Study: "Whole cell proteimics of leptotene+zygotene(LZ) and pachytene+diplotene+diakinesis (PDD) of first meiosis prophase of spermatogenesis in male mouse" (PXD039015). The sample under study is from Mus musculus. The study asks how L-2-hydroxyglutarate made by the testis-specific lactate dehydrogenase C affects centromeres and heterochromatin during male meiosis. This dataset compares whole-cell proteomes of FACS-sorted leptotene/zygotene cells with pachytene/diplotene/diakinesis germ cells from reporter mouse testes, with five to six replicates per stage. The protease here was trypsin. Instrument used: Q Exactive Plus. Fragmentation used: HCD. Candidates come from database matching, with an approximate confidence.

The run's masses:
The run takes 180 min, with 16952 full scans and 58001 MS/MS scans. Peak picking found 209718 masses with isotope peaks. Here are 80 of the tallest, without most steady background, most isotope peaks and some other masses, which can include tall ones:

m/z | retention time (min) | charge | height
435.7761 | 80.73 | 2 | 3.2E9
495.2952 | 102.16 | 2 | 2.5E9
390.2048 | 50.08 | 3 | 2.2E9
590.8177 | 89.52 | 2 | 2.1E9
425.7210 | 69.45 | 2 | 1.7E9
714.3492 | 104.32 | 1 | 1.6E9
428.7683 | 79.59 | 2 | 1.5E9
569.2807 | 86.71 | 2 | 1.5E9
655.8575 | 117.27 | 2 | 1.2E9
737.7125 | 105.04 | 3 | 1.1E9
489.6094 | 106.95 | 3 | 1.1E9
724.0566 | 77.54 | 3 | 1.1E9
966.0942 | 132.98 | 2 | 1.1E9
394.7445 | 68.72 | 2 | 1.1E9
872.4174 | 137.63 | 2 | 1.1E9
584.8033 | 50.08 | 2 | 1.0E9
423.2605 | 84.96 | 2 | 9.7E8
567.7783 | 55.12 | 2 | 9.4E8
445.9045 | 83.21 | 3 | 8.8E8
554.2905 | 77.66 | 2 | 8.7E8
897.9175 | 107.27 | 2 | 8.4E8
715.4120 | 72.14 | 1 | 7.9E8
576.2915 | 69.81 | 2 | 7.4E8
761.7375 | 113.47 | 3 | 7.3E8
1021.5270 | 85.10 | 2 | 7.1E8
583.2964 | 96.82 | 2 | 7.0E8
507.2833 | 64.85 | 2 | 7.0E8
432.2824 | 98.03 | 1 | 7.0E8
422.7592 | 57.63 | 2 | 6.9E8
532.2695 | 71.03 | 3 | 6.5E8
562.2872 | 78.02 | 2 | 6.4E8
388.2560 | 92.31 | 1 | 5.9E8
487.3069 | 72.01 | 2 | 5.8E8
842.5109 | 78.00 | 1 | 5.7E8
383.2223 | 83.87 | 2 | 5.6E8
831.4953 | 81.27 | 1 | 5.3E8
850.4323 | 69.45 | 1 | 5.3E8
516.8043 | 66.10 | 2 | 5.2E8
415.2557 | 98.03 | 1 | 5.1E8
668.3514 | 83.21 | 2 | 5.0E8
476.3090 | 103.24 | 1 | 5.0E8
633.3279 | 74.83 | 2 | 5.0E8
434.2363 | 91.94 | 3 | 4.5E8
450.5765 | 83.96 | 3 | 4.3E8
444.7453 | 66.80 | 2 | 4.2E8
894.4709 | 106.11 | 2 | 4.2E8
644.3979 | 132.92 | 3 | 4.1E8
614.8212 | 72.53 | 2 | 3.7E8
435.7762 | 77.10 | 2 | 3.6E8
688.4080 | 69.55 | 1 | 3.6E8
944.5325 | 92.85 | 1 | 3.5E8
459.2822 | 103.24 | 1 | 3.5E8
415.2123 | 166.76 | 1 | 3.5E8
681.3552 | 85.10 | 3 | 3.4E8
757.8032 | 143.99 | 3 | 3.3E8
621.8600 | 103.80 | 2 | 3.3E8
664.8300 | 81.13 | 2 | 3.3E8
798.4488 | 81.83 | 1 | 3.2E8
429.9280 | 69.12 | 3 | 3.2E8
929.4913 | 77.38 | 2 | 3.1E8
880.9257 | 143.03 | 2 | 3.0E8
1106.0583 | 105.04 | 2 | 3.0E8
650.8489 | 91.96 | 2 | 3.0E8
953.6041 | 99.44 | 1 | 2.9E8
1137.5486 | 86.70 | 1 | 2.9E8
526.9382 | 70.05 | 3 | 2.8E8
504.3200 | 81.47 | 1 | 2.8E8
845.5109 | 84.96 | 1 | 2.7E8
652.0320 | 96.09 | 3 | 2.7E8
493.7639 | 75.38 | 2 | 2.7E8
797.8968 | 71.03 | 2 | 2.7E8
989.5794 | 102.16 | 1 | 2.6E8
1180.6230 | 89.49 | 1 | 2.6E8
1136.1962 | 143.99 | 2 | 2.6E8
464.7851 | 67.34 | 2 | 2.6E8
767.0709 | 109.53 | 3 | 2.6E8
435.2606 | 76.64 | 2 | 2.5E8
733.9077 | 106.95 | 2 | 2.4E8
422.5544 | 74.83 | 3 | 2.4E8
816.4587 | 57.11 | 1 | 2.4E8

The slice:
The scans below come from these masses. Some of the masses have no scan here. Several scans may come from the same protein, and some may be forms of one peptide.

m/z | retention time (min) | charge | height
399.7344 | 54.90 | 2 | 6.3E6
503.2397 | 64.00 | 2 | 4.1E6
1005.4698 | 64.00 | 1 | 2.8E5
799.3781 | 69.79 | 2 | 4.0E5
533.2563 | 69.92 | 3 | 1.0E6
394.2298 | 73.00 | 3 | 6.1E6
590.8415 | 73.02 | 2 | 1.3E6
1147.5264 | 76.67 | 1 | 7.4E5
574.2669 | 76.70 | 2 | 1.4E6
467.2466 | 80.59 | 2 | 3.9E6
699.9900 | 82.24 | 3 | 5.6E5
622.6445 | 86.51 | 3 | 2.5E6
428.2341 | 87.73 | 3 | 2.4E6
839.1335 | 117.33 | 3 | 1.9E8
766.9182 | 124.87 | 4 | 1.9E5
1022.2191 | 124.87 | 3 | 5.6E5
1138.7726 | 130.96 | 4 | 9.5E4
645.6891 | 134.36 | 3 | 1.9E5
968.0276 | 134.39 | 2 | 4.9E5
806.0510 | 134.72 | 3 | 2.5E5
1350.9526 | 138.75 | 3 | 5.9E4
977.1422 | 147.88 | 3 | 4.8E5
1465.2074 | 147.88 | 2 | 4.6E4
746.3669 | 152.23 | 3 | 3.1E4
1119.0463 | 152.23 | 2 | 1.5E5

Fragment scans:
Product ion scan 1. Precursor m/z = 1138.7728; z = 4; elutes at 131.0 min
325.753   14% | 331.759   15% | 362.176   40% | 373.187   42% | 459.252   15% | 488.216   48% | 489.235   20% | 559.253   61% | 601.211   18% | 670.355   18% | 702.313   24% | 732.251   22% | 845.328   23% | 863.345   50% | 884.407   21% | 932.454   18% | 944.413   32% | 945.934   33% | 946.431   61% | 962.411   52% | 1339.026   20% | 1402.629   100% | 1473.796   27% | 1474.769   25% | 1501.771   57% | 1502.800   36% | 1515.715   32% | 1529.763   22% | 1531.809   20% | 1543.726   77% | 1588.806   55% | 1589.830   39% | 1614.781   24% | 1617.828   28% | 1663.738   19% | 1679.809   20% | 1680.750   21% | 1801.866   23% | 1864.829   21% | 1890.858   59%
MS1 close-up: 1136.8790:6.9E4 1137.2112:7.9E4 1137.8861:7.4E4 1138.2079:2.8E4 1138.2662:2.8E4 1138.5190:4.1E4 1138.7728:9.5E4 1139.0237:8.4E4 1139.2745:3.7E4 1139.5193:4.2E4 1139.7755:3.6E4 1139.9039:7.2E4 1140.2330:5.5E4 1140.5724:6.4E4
Matched peaks:
m/z 1402.629: y(12)+
m/z 1515.715: y(13)+ +L
m/z 1890.858: y(16)+ +PDY
m/z 945.934: y(16)++
m/z 863.345: b(8)+
m/z 962.411: b(9)+ +V
m/z 601.211: b(6)-H2O+
m/z 732.251: b(7)-H2O+
m/z 845.328: b(8)-H2O+
m/z 373.187: internal-PFQ
m/z 488.216: internal-PFQD
m/z 489.235: internal-LPDY
m/z 559.253: internal-PFQDA
m/z 946.431: y(16)++ isotope
Proposed sequence: SESGEEMLVPFQDAPVEVEENTELPDYLPEDESPTKEQDK as its M+2 isotope
Estimated confidence: 55%
Could also be: something unlisted 45%
Source protein: Armadillo repeat-containing protein 1 (Armc1, Q9D7A8), if the peptide is right

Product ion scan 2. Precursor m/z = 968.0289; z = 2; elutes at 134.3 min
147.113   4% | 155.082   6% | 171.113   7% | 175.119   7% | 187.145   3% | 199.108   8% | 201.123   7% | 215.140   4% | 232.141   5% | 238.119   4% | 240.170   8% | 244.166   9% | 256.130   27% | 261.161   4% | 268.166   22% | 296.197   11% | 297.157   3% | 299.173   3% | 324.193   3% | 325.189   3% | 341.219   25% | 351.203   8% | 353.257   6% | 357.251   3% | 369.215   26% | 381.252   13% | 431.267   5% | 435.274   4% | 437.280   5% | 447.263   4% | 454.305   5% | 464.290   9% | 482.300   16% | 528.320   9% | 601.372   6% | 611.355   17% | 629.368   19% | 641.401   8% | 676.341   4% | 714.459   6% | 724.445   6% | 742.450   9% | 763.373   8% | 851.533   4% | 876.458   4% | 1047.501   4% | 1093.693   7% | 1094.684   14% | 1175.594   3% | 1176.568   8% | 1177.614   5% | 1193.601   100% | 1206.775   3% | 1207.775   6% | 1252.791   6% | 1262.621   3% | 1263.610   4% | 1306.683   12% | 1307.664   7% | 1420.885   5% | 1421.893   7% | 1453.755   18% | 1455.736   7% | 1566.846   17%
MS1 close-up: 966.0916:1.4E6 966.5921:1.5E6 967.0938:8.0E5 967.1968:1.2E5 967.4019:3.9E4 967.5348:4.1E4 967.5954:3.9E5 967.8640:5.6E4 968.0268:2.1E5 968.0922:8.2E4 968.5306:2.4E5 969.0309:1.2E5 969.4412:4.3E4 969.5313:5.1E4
Matched peaks:
m/z 147.113: y(1)+ +K
m/z 431.267: y(4)+ +NGI
m/z 676.341: y(6)+ +NM
m/z 763.373: y(7)+ +S
m/z 876.458: y(8)+ +L
m/z 1193.601: y(11)+ +PGY
m/z 1306.683: y(12)+ +I
m/z 1453.755: y(13)+ +F
m/z 1566.846: y(14)+ +I
m/z 199.108: b(2)+ +TP
m/z 256.130: b(3)+ +G
m/z 369.215: b(4)+ +I
m/z 482.300: b(5)+ +I
m/z 629.368: b(6)+ +F
m/z 742.450: b(7)+ +I
m/z 1175.594: y(11)-H2O+
m/z 1176.568: y(11)-NH3+
m/z 238.119: b(3)-H2O+
m/z 351.203: b(4)-H2O+
m/z 464.290: b(5)-H2O+
m/z 611.355: b(6)-H2O+
m/z 724.445: b(7)-H2O+
m/z 171.113: a(2)+
m/z 341.219: a(4)+
m/z 454.305: a(5)+
m/z 601.372: a(6)+
m/z 714.459: a(7)+
m/z 155.082: internal-PG
m/z 201.123: internal-LS
m/z 261.161: internal-IF
m/z 268.166: internal-PGI
m/z 381.252: internal-PGII
m/z 528.320: internal-PGIIF
m/z 641.401: internal-PGIIFI
Proposed sequence: TPGIIFIPGYLSNMNGIK
Estimated confidence: 99%
Source protein: Palmitoyl-protein thioesterase ABHD10, mitochondrial (Abhd10, Q6PE15)

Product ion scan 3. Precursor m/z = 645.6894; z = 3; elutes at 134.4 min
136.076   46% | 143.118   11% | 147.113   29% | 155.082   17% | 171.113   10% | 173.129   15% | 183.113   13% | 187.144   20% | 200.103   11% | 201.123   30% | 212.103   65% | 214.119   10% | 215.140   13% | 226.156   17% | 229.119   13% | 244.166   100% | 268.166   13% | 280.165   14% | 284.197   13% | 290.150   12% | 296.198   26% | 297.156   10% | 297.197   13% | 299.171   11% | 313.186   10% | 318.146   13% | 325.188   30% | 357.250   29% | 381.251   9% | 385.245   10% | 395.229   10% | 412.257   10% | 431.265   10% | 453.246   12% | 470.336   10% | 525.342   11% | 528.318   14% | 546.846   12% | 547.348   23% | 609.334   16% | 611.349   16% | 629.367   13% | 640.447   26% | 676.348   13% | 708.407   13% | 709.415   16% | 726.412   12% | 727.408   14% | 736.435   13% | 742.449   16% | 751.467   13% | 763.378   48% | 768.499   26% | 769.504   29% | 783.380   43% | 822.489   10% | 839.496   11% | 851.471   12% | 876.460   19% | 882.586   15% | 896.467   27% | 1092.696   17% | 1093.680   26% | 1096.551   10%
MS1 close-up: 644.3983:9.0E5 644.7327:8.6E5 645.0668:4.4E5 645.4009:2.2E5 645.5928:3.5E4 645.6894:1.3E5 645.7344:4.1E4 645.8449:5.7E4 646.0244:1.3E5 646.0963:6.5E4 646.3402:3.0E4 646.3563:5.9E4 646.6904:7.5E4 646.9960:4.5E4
The same neutral mass as scan 2, at another charge and at about the same time. The peaks in common include scan 2's b(6)+, b(7)+, y(1)+, y(4)+, y(6)+, y(7)+ and y(8)+.
Matched peaks:
m/z 147.113: y(1)+ +K
m/z 431.265: y(4)+ +NGI
m/z 676.348: y(6)+ +NM
m/z 763.378: y(7)+ +S
m/z 876.460: y(8)+ +L
m/z 1096.551: y(10)+ +GY
m/z 629.367: b(6)+
m/z 742.449: b(7)+ +I
m/z 839.496: b(8)+ +P
m/z 611.349: b(6)-H2O+
m/z 171.113: a(2)+
m/z 136.076: imm. Y
Proposed sequence: TPGIIFIPGYLSNMNGIK
Estimated confidence: 90%
Source protein: Palmitoyl-protein thioesterase ABHD10, mitochondrial (Abhd10, Q6PE15)
Probably mixed in: VTIAQGGVLPNIQAVLLPK/3 at m/z 644.40, with b(2)+ 201.123, y(2)+ 244.166, y(3)+ 357.250, b(4)+ 385.245, y(4)+ 470.336, b(8)+ 726.412, y(7)+ 768.499

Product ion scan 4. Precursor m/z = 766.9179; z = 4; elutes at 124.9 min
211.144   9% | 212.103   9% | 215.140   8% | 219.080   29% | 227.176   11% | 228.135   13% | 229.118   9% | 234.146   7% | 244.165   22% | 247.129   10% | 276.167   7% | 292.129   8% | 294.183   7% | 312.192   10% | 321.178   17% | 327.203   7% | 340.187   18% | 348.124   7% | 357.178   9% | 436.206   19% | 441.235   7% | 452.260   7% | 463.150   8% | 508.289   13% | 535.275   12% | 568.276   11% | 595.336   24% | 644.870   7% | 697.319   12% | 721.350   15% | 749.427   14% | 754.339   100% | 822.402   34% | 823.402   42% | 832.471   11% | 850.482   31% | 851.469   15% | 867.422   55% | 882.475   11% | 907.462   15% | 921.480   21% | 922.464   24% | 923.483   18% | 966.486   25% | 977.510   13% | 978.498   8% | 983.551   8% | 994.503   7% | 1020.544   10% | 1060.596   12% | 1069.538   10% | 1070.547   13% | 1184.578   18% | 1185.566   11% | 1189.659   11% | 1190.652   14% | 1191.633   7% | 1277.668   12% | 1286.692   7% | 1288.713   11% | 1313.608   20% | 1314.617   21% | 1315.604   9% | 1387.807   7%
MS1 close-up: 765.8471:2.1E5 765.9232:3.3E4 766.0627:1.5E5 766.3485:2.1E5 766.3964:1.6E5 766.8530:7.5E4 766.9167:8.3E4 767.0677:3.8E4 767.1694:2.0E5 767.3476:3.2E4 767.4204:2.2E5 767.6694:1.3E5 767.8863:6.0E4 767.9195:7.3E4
Matched peaks:
m/z 276.167: y(2)+ +TR
m/z 568.276: y(4)+ +EY
m/z 697.319: y(5)+ +E
m/z 754.339: y(6)+ +G
m/z 867.422: y(7)+ +I
m/z 966.486: y(8)+ +V
m/z 1277.668: y(11)+ +PTI
m/z 508.289: b(5)+
m/z 749.427: b(7)+ +LQ
m/z 850.482: b(8)+ +T
m/z 1060.596: b(10)+ +PI
m/z 1189.659: b(11)+ +E
m/z 595.336: b(11)++
m/z 1288.713: b(12)+ +V
m/z 644.870: b(12)++
m/z 1387.807: b(13)+ +V
m/z 994.503: y(18)-NH3++
m/z 832.471: b(8)-H2O+
m/z 244.165: a(3)+
m/z 294.183: internal-TPI-H2O
m/z 312.192: internal-TPI
m/z 327.203: internal-VVQ
m/z 340.187: internal-PIE
m/z 441.235: internal-TPIE
m/z 1190.652: b(11)+ isotope
Proposed sequence: ALSHVLQTPIEVVQANSPTIVIGEEYTR
Estimated confidence: 99%
Source protein: OTU domain-containing protein 6A (Otud6a, Q6IE21)
Probably mixed in: SMEDFVTWVDSSK/2 at m/z 765.85, with b(2)+ 219.080, y(2)+ 234.146, y(3)+ 321.178, b(3)+ 348.124, y(4)+ 436.206, b(4)+ 463.150, y(5)+ 535.275, y(6)+ 721.350, y(7)+ 822.402

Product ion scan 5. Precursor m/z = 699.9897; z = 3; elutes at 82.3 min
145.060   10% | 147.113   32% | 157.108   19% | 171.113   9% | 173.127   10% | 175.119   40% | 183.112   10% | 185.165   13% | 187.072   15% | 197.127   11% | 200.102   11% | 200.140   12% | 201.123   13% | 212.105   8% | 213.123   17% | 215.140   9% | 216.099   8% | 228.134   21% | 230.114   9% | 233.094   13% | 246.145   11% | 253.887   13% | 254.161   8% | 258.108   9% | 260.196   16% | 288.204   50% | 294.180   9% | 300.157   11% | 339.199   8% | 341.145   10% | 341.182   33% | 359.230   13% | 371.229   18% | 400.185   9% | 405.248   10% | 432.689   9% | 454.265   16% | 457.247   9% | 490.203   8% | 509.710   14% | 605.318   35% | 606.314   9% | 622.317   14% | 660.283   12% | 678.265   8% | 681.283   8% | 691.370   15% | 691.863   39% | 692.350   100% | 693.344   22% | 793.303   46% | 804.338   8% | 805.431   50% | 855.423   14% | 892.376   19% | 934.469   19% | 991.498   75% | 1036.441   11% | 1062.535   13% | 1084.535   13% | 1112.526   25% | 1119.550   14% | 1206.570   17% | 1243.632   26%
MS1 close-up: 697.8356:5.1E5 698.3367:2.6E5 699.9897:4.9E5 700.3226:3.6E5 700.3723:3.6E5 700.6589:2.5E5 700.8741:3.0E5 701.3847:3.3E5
Matched peaks:
m/z 147.113: y(1)+ +K
m/z 260.196: y(2)+ +L
m/z 605.318: y(5)+ +SEE
m/z 692.350: y(6)+ +S
m/z 805.431: y(7)+ +L
m/z 934.469: y(8)+ +E
m/z 991.498: y(9)+ +G
m/z 1062.535: y(10)+ +A
m/z 1119.550: y(11)+ +G
m/z 1206.570: y(12)+ +S
m/z 233.094: b(2)+ +MT
m/z 678.265: b(6)+
m/z 793.303: b(7)+ +D
m/z 892.376: b(8)+ +V
m/z 490.203: b(9)++ +S
m/z 1036.441: b(10)+ +G
m/z 371.229: y(3)-H2O+
m/z 216.099: b(4)-NH3++
m/z 509.710: b(10)-H2O++
m/z 145.060: internal-SG
m/z 173.127: internal-LS-CO
m/z 183.112: internal-LS-H2O
m/z 187.072: internal-GE
m/z 201.123: internal-LS
m/z 258.108: internal-AGE
m/z 300.157: internal-GEL
Proposed sequence: MTKSDDDVSGAGELSSEELK
Estimated confidence: 99%
Source protein: DNA replication licensing factor MCM7 (Mcm7, Q61881)

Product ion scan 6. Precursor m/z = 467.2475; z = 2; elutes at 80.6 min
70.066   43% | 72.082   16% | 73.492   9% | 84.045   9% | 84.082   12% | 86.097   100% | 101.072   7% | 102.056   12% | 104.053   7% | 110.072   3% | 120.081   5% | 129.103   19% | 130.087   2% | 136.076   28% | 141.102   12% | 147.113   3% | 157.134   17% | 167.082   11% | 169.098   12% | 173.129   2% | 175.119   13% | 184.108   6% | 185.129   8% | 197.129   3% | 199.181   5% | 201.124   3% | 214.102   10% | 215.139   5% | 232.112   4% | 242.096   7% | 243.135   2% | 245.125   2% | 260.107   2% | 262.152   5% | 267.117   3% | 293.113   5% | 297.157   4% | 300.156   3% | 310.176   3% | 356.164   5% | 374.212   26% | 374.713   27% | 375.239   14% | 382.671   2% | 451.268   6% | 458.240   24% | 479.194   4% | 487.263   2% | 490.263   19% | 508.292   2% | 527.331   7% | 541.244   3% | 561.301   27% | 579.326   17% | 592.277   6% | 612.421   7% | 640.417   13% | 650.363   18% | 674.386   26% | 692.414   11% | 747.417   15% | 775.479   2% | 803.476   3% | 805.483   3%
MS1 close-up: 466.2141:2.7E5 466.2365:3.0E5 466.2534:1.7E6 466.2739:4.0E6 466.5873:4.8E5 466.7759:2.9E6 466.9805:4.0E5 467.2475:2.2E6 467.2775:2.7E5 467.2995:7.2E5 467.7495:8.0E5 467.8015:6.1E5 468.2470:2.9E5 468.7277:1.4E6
Matched peaks:
m/z 175.119: y(1)+ +R
m/z 262.152: y(2)+ +S
m/z 375.239: y(3)+ +I
m/z 490.263: y(4)+ +D
m/z 561.301: y(5)+ +A
m/z 674.386: y(6)+ +L
m/z 260.107: b(2)+ +QM
m/z 245.125: y(2)-NH3+
m/z 242.096: b(2)-H2O+
m/z 356.164: b(3)-NH3+
m/z 541.244: b(5)-H2O+
m/z 101.072: a(1)+
m/z 232.112: a(2)+
m/z 458.240: precursor-H2O++
m/z 300.156: internal-LAD
m/z 84.045: imm. Q-NH3
m/z 86.097: imm. L/I
m/z 104.053: imm. M
Proposed sequence: QMLADISR
Estimated confidence: 99%
Source protein: OTU domain-containing protein 6A (Otud6a, Q6IE21)

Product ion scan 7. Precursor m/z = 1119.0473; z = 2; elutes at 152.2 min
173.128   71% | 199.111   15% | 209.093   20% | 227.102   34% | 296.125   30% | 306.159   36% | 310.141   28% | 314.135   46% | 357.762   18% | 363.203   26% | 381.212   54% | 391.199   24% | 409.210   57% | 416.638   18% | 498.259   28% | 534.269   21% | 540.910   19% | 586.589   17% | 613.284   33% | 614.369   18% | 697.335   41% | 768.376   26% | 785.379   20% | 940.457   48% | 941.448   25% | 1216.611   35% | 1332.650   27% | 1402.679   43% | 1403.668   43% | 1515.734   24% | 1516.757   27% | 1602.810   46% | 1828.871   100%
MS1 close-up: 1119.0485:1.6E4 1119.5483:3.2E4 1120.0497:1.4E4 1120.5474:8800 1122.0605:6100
Matched peaks:
m/z 306.159: y(2)+ +MR
m/z 534.269: y(4)+ +VE
m/z 697.335: y(5)+ +Y
m/z 768.376: y(6)+ +A
m/z 940.457: y(8)+ +TA
m/z 1216.611: y(10)+ +YI
m/z 1402.679: y(12)+ +AD
m/z 1515.734: y(13)+ +L
m/z 1602.810: y(14)+ +S
m/z 1828.871: y(16)+ +PE
m/z 209.093: b(2)+ +[-17.0265]-QP
m/z 310.141: b(3)+ +T
m/z 409.210: b(4)+ +V
m/z 391.199: b(4)-H2O+
m/z 381.212: a(4)+
m/z 227.102: internal-PE
m/z 296.125: internal-PES-H2O
m/z 314.135: internal-PES
m/z 498.259: internal-PESLA
m/z 613.284: internal-PESLAD
Proposed sequence: [-17.0265]-QPTVPESLADYITAAYVEMR
Estimated confidence: 99%
Source protein: DNA replication licensing factor MCM7 (Mcm7, Q61881)

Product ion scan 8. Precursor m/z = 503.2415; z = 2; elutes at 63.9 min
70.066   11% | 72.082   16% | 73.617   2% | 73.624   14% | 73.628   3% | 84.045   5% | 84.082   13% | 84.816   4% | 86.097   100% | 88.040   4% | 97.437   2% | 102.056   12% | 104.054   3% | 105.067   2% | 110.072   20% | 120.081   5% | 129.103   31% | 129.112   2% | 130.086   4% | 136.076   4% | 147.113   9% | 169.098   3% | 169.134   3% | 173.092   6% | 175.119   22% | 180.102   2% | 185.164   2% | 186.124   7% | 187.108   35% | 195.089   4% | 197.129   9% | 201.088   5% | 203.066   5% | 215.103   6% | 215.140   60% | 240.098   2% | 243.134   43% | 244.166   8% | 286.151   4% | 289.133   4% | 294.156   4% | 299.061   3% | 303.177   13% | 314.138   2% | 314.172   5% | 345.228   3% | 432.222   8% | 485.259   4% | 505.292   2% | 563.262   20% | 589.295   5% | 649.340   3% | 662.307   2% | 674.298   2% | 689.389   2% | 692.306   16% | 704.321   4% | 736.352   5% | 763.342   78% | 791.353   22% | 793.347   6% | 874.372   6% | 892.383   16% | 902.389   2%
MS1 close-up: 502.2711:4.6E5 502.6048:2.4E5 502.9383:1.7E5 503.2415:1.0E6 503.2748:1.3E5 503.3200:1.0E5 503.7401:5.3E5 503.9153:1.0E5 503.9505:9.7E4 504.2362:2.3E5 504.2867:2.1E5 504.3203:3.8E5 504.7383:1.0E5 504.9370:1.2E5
Matched peaks:
m/z 175.119: y(1)+ +R
m/z 303.177: y(2)+ +Q
m/z 432.222: y(3)+ +E
m/z 563.262: y(4)+ +M
m/z 692.306: y(5)+ +E
m/z 763.342: y(6)+ +A
m/z 892.383: y(7)+ +E
m/z 243.134: b(2)+ +LE
m/z 314.172: b(3)+ +A
m/z 286.151: y(2)-NH3+
m/z 674.298: y(5)-H2O+
m/z 874.372: y(7)-H2O+
m/z 215.140: a(2)+
m/z 173.092: internal-EA-CO
m/z 201.088: internal-EA
m/z 84.045: imm. E-H2O
m/z 86.097: imm. L/I
m/z 102.056: imm. E
m/z 104.054: imm. M
m/z 129.112: imm. R
Proposed sequence: LEAEMEQR
Estimated confidence: 99%
Source protein: OTU domain-containing protein 6A (Otud6a, Q6IE21)

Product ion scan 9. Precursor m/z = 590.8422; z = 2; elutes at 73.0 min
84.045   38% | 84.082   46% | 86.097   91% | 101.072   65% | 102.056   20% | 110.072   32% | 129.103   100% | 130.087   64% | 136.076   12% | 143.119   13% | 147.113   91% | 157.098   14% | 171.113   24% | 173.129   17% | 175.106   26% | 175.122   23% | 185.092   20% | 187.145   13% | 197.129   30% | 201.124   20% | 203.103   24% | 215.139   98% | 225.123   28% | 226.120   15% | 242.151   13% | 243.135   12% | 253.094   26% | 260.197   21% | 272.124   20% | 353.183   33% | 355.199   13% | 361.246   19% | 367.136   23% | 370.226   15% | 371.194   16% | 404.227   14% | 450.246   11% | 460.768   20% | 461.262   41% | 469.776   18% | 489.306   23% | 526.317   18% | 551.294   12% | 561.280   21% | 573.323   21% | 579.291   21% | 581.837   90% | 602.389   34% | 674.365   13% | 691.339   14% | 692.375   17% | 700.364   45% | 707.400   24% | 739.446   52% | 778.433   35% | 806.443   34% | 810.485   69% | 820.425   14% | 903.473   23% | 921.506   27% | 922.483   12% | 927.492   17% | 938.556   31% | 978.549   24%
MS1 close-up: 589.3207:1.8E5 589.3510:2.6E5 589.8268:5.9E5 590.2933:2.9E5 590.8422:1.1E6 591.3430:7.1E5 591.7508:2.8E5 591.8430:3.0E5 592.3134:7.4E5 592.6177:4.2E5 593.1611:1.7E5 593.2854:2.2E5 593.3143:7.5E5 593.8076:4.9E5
Matched peaks:
m/z 147.113: y(1)+ +K
m/z 260.197: y(2)+ +L
m/z 361.246: y(3)+ +T
m/z 489.306: y(4)+ +Q
m/z 602.389: y(5)+ +I
m/z 739.446: y(6)+ +H
m/z 370.226: y(6)++
m/z 810.485: y(7)+ +A
m/z 469.776: y(8)++ +Q
m/z 526.317: y(9)++ +L
m/z 243.135: b(2)+ +EL
m/z 371.194: b(3)+ +Q
m/z 579.291: b(5)+ +AH
m/z 692.375: b(6)+ +I
m/z 129.103: y(1)-H2O+
m/z 130.087: y(1)-NH3+
m/z 460.768: y(8)-H2O++
m/z 461.262: y(8)-NH3++
m/z 225.123: b(2)-H2O+
m/z 353.183: b(3)-H2O+
m/z 561.280: b(5)-H2O+
m/z 674.365: b(6)-H2O+
m/z 903.473: b(8)-H2O+
m/z 102.056: a(1)+
m/z 215.139: a(2)+
m/z 551.294: a(5)+
m/z 581.837: precursor-H2O++
m/z 242.151: internal-LQ
m/z 450.246: internal-LQAH
m/z 84.045: imm. E-H2O
m/z 84.082: imm. K-NH3
m/z 86.097: imm. L/I
m/z 101.072: imm. Q
m/z 110.072: imm. H
Proposed sequence: ELQAHIQTLK
Estimated confidence: 99%
Source protein: OTU domain-containing protein 6A (Otud6a, Q6IE21)

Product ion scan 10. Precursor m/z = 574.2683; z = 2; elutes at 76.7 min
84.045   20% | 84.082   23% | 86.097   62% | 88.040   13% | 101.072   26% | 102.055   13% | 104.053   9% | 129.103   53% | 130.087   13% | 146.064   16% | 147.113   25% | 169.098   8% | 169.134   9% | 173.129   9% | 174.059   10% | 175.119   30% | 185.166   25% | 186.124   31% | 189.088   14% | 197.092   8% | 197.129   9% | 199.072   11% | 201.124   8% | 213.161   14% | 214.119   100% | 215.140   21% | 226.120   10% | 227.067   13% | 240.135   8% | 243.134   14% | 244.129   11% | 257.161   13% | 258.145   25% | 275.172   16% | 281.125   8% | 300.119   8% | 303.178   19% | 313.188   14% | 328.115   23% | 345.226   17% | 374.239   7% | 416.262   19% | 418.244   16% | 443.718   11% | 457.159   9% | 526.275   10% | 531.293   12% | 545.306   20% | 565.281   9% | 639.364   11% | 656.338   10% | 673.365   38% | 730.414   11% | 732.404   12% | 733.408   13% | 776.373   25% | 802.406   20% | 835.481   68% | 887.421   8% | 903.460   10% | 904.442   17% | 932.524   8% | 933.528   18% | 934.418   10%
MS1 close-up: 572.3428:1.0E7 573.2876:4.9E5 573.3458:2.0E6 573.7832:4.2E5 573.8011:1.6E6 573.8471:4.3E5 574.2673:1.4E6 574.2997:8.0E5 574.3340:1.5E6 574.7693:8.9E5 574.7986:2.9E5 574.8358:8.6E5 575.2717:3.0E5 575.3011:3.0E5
Matched peaks:
m/z 175.119: y(1)+ +R
m/z 303.178: y(2)+ +Q
m/z 416.262: y(3)+ +L
m/z 545.306: y(4)+ +E
m/z 673.365: y(5)+ +Q
m/z 802.406: y(6)+ +E
m/z 903.460: y(7)+ +T
m/z 656.338: y(5)-NH3+
m/z 443.718: y(7)-NH3++
m/z 227.067: b(2)-H2O+
m/z 328.115: b(3)-H2O+
m/z 457.159: b(4)-H2O+
m/z 102.055: a(1)+
m/z 84.045: imm. E-H2O
m/z 86.097: imm. L/I
m/z 88.040: imm. D
m/z 101.072: imm. Q
Proposed sequence: [+42.0106]-SDTEQELQR
Estimated confidence: 99%
Source protein: OTU domain-containing protein 6A (Otud6a, Q6IE21)
Probably mixed in: VNVPVIGGHAGK/2 at m/z 574.34, with y(1)+ 147.113, b(2)+ 214.119, y(3)+ 275.172, b(3)+ 313.188, y(6)+ 526.275, y(9)+ 835.481

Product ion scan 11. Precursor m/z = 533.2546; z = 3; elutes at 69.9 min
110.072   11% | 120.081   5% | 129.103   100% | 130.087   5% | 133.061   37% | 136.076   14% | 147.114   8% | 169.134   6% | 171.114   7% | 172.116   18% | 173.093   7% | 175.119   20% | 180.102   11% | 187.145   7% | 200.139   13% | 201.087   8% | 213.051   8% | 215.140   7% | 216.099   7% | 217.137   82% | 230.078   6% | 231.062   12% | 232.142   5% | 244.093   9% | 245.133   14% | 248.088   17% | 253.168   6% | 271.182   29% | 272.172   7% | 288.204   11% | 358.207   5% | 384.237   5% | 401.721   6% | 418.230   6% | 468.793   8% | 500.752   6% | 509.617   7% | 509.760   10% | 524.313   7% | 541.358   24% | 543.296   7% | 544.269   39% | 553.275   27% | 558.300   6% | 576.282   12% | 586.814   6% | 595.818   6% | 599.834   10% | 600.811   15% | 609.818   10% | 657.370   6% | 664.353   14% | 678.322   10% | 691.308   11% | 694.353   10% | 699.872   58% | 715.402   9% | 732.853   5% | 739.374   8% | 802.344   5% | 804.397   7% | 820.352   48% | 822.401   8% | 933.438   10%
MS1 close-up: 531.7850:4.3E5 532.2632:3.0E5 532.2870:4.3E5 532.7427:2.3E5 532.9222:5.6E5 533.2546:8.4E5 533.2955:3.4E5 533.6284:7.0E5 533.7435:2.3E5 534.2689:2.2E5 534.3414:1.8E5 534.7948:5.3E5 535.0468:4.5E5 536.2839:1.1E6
Matched peaks:
m/z 133.061: y(1)+ +N
m/z 248.088: y(2)+ +D
m/z 384.237: b(3)+ +LRN
m/z 715.402: b(6)+ +PPH
m/z 358.207: b(6)++
m/z 401.721: b(7)++ +S
m/z 509.760: b(9)++ +SE
m/z 553.275: b(10)++ +S
m/z 609.818: b(11)++ +L
m/z 732.853: b(13)++ +MD
m/z 230.078: y(2)-H2O+
m/z 231.062: y(2)-NH3+
m/z 253.168: b(2)-NH3+
m/z 232.142: b(4)-H2O++
m/z 500.752: b(9)-H2O++
m/z 544.269: b(10)-H2O++
m/z 600.811: b(11)-H2O++
m/z 110.072: imm. H
Proposed sequence: LRNPPHSSESLMDN as its M+1 isotope
Estimated confidence: 99%
Source protein: Snurportin-1 (Snupn, Q80W37)

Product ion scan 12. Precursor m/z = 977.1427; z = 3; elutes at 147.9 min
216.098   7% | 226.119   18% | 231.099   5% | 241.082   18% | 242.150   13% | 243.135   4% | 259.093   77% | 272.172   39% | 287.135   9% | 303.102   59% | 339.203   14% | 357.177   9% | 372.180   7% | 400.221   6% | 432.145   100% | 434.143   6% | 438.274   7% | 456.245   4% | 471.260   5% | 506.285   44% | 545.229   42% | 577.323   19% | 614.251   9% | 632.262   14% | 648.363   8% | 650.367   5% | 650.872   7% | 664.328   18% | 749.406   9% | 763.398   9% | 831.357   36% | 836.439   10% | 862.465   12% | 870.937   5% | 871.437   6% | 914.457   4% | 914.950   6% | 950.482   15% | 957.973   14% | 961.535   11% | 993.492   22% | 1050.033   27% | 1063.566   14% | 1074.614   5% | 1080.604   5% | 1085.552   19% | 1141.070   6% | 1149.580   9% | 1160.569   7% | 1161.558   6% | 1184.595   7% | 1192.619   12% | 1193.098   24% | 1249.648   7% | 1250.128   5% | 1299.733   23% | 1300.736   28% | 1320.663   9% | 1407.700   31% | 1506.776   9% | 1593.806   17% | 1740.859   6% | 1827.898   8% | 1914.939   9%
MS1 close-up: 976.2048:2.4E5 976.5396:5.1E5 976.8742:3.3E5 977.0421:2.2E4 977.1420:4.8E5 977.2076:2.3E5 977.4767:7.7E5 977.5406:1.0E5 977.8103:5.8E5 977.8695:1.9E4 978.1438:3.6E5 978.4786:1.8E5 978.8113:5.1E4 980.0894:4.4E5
Matched peaks:
m/z 272.172: y(2)+ +PR
m/z 506.285: y(4)+ +PH
m/z 577.323: y(5)+ +A
m/z 648.363: y(6)+ +A
m/z 749.406: y(7)+ +T
m/z 836.439: y(8)+ +S
m/z 950.482: y(9)+ +N
m/z 1063.566: y(10)+ +L
m/z 1192.619: y(11)+ +E
m/z 1320.663: y(12)+ +Q
m/z 1407.700: y(13)+ +S
m/z 1506.776: y(14)+ +V
m/z 1593.806: y(15)+ +S
m/z 1740.859: y(16)+ +F
m/z 870.937: y(16)++
m/z 1827.898: y(17)+ +S
m/z 914.457: y(17)++
m/z 1914.939: y(18)+ +S
m/z 957.973: y(18)++
m/z 993.492: y(19)++ +A
m/z 1050.033: y(20)++ +L
m/z 1085.552: y(21)++ +A
m/z 1149.580: y(22)++ +Q
m/z 1193.098: y(23)++ +S
m/z 1249.648: y(24)++ +L
m/z 303.102: b(2)+ +[+42.0106]-ME
m/z 432.145: b(3)+ +E
m/z 545.229: b(4)+ +L
m/z 632.262: b(5)+ +S
m/z 831.357: b(7)+ +QA
m/z 1141.070: y(22)-NH3++
m/z 1184.595: y(23)-NH3++
m/z 614.251: b(5)-H2O+
m/z 216.098: internal-SQ
m/z 231.099: internal-EE-CO
m/z 241.082: internal-EE-H2O
m/z 243.135: internal-EL
m/z 259.093: internal-EE
m/z 287.135: internal-SQA
m/z 372.180: internal-EEL
m/z 400.221: internal-LSQA
m/z 871.437: y(16)++ isotope
m/z 914.950: y(17)++ isotope
Proposed sequence: [+42.0106]-MEELSQALASSFSVSQELNSTAAPHPR
Estimated confidence: 99%
Source protein: Snurportin-1 (Snupn, Q80W37)
Probably mixed in: LQDVFNTVGADIIQLPQIVVVGTQSSGK/3 at m/z 976.21, with b(2)+ 242.150, b(3)+ 357.177, b(4)+ 456.245, y(7)+ 664.328, y(8)+ 763.398, y(9)+ 862.465, y(10)+ 961.535, y(11)+ 1074.614, b(11)+ 1160.569, y(13)+ 1299.733

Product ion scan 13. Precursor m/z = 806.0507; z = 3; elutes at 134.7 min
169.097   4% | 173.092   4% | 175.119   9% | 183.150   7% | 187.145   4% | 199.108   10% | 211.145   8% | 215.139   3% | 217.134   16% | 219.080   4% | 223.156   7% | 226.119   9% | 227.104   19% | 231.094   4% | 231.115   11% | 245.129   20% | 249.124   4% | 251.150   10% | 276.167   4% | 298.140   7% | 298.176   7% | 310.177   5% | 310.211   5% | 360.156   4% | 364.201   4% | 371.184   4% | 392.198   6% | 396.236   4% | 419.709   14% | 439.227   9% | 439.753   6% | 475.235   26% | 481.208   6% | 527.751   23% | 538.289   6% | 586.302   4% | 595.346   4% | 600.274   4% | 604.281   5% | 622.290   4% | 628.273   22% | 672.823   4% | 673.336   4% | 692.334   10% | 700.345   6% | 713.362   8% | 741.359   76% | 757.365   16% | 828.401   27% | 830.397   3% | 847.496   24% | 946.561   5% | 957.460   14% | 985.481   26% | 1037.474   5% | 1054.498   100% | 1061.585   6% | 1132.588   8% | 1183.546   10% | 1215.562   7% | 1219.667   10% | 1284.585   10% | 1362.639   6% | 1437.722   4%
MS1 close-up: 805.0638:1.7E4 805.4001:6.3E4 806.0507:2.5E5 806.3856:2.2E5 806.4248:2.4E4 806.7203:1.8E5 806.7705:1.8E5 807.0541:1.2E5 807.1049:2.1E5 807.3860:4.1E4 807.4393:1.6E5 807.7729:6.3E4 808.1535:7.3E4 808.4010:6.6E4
Matched peaks:
m/z 175.119: y(1)+ +R
m/z 276.167: y(2)+ +T
m/z 439.227: y(3)+ +Y
m/z 586.302: y(4)+ +F
m/z 700.345: y(5)+ +N
m/z 757.365: y(6)+ +G
m/z 828.401: y(7)+ +A
m/z 957.460: y(8)+ +E
m/z 1054.498: y(9)+ +P
m/z 527.751: y(9)++
m/z 1183.546: y(10)+ +E
m/z 1284.585: y(11)+ +T
m/z 251.150: b(2)+ +HI
m/z 481.208: b(4)+ +DD
m/z 628.273: b(5)+ +F
m/z 741.359: b(6)+ +L
m/z 371.184: b(6)++
m/z 419.709: b(7)++ +P
m/z 985.481: b(8)+ +F
m/z 1362.639: b(11)+ +FTE
m/z 830.397: b(14)++ +PEA
m/z 1037.474: y(9)-NH3+
m/z 672.823: b(11)-H2O++
m/z 223.156: a(2)+
m/z 713.362: a(6)+
m/z 183.150: internal-LP-CO
m/z 199.108: internal-EP-CO
m/z 211.145: internal-LP
m/z 217.134: internal-PF-CO
m/z 227.104: internal-EP
m/z 231.115: internal-FT-H2O
m/z 245.129: internal-PF
m/z 249.124: internal-FT
m/z 298.140: internal-PEA
m/z 392.198: internal-PFF
m/z 622.290: internal-PFFTE
Proposed sequence: HIDDFLPFFTEPEAGNFYTR
Estimated confidence: 99%
Source protein: OTU domain-containing protein 6A (Otud6a, Q6IE21)
Probably mixed in: ATPLSPTVTLSMSADVPLVVEYK/3 at m/z 806.77, with b(2)+ 173.092, y(2)+ 310.177, y(4)+ 538.289, y(7)+ 847.496, y(8)+ 946.561, y(9)+ 1061.585, y(11)+ 1219.667

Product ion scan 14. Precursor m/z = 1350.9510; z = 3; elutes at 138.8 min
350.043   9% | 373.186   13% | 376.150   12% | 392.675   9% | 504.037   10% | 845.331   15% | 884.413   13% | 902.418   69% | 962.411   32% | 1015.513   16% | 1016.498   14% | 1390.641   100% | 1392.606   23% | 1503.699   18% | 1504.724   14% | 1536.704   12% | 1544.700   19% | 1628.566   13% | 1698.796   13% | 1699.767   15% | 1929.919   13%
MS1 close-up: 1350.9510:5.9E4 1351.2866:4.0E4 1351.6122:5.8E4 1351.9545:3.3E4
Matched peaks:
m/z 902.418: y(8)+
m/z 1015.513: y(9)+ +L
m/z 1390.641: y(12)+ +PDY
m/z 1503.699: y(13)+ +L
m/z 1544.700: y(27)++
m/z 962.411: b(9)+
m/z 884.413: y(8)-H2O+
m/z 845.331: b(8)-H2O+
m/z 1698.796: b(16)-H2O+
m/z 1699.767: b(16)-NH3+
m/z 373.186: internal-PFQ
m/z 376.150: internal-PDY
Proposed sequence: SESGEEMLVPFQDAPVEVEENTELPDYLPEDESPTK as its M+1 isotope
Estimated confidence: 60%
Could also be: something unlisted 40%
Source protein: Armadillo repeat-containing protein 1 (Armc1, Q9D7A8), if the peptide is right

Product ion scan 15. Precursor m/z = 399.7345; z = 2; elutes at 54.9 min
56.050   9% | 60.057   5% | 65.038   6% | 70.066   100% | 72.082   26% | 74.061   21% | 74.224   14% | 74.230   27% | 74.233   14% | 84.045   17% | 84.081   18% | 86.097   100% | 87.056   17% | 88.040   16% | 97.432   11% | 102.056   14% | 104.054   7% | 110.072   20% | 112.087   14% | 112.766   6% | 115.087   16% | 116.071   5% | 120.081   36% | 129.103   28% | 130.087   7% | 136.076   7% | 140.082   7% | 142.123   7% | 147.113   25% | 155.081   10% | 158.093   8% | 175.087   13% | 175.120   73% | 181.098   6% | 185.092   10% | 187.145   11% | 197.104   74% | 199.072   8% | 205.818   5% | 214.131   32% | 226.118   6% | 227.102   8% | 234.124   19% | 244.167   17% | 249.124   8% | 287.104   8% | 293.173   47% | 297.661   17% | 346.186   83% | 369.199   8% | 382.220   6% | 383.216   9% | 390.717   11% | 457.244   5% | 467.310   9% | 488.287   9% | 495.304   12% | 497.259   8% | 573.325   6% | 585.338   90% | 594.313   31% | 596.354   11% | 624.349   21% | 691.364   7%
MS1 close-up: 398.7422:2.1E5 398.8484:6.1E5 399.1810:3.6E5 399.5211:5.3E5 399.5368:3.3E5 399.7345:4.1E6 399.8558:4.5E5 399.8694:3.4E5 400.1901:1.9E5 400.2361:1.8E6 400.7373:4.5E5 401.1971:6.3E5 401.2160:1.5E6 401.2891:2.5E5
Matched peaks:
m/z 175.120: y(1)+ +R
m/z 488.287: y(4)+ +AEL
m/z 585.338: y(5)+ +P
m/z 293.173: y(5)++
m/z 214.131: b(2)+ +RG
m/z 382.220: b(4)+ +PA
m/z 624.349: b(6)+ +EL
m/z 158.093: y(1)-NH3+
m/z 197.104: b(2)-NH3+
m/z 596.354: a(6)+
m/z 155.081: internal-GP
m/z 226.118: internal-GPA
m/z 70.066: imm. P
m/z 84.045: imm. E-H2O
m/z 86.097: imm. L/I
m/z 102.056: imm. E
m/z 112.087: imm. R-NH3
Proposed sequence: RGPAELR
Estimated confidence: 60%
Could also be: GRPAELR 5%; something unlisted 35%
Source protein: Chaperonin containing TCP1 subunit 2 (Cct2, A0A1W2P6Q3), if the peptide is right

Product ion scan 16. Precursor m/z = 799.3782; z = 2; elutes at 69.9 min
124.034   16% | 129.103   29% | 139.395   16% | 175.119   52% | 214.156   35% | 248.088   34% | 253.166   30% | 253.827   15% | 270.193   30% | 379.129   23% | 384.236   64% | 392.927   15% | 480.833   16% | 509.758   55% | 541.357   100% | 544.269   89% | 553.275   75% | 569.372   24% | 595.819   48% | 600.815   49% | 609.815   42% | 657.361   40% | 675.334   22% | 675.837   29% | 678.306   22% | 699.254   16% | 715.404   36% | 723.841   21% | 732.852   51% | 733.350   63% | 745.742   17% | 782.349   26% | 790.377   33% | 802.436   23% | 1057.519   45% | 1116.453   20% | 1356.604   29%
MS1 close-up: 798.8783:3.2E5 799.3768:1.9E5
Matched peaks:
m/z 248.088: y(2)+ +DN
m/z 379.129: y(3)+ +M
m/z 270.193: b(2)+ +LR
m/z 384.236: b(3)+ +N
m/z 715.404: b(6)+ +PPH
m/z 802.436: b(7)+ +S
m/z 509.758: b(9)++ +SE
m/z 553.275: b(10)++ +S
m/z 609.815: b(11)++ +L
m/z 675.334: b(12)++ +M
m/z 732.852: b(13)++ +D
m/z 253.166: b(2)-NH3+
m/z 544.269: b(10)-H2O++
m/z 600.815: b(11)-H2O++
m/z 723.841: b(13)-H2O++
m/z 675.837: b(12)++ isotope
m/z 733.350: b(13)++ isotope
Proposed sequence: LRNPPHSSESLMDN as its M+1 isotope
Estimated confidence: 99%
Source protein: Snurportin-1 (Snupn, Q80W37)

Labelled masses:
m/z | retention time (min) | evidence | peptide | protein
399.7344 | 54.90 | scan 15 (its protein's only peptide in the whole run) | RGPAELR (uncertain) | Cct2, if the peptide is right (rests on one peptide)
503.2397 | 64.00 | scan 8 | LEAEMEQR | Otud6a
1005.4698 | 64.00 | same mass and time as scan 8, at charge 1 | LEAEMEQR | Otud6a
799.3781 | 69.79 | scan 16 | LRNPPHSSESLMDN as its M+1 isotope | Snupn
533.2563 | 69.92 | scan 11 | LRNPPHSSESLMDN as its M+1 isotope | Snupn
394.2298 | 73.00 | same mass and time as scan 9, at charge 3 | ELQAHIQTLK | Otud6a
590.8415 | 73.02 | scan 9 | ELQAHIQTLK | Otud6a
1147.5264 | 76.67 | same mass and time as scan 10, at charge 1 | [+42.0106]-SDTEQELQR | Otud6a
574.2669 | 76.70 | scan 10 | [+42.0106]-SDTEQELQR | Otud6a
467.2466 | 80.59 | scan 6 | QMLADISR | Otud6a
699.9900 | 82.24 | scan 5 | MTKSDDDVSGAGELSSEELK | Mcm7
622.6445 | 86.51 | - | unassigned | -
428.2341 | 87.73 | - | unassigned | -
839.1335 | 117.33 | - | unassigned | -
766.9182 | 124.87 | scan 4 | ALSHVLQTPIEVVQANSPTIVIGEEYTR | Otud6a
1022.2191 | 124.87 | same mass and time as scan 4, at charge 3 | ALSHVLQTPIEVVQANSPTIVIGEEYTR | Otud6a
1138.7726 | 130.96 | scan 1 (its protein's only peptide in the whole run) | SESGEEMLVPFQDAPVEVEENTELPDYLPEDESPTKEQDK as its M+2 isotope (uncertain) | Armc1, if the peptide is right (rests on one peptide)
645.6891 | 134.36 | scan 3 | TPGIIFIPGYLSNMNGIK | Abhd10
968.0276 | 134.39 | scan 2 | TPGIIFIPGYLSNMNGIK | Abhd10
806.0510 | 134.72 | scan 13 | HIDDFLPFFTEPEAGNFYTR | Otud6a
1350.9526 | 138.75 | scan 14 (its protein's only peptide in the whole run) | SESGEEMLVPFQDAPVEVEENTELPDYLPEDESPTK as its M+1 isotope (uncertain) | Armc1, if the peptide is right (rests on one peptide)
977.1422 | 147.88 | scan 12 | [+42.0106]-MEELSQALASSFSVSQELNSTAAPHPR | Snupn
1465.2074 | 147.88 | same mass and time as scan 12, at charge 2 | [+42.0106]-MEELSQALASSFSVSQELNSTAAPHPR | Snupn
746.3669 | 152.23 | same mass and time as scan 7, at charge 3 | [-17.0265]-QPTVPESLADYITAAYVEMR | Mcm7
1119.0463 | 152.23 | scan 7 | [-17.0265]-QPTVPESLADYITAAYVEMR | Mcm7

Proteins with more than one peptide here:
- Scans 4, 6, 8, 9, 10 and 13: 6 peptides of OTU domain-containing protein 6A (Otud6a, Q6IE21). These scans cover residues 2-10, 21-30, 43-58, 182-201 and 225-252 of its 290 residues.
- Scans 5 and 7: 2 peptides of DNA replication licensing factor MCM7 (Mcm7, Q61881). These scans cover residues 306-325 and 570-589 of its 719 residues.
- Scans 11, 12 and 16: 2 peptides of Snurportin-1 (Snupn, Q80W37). These scans cover residues 1-27 and 345-358 of its 358 residues.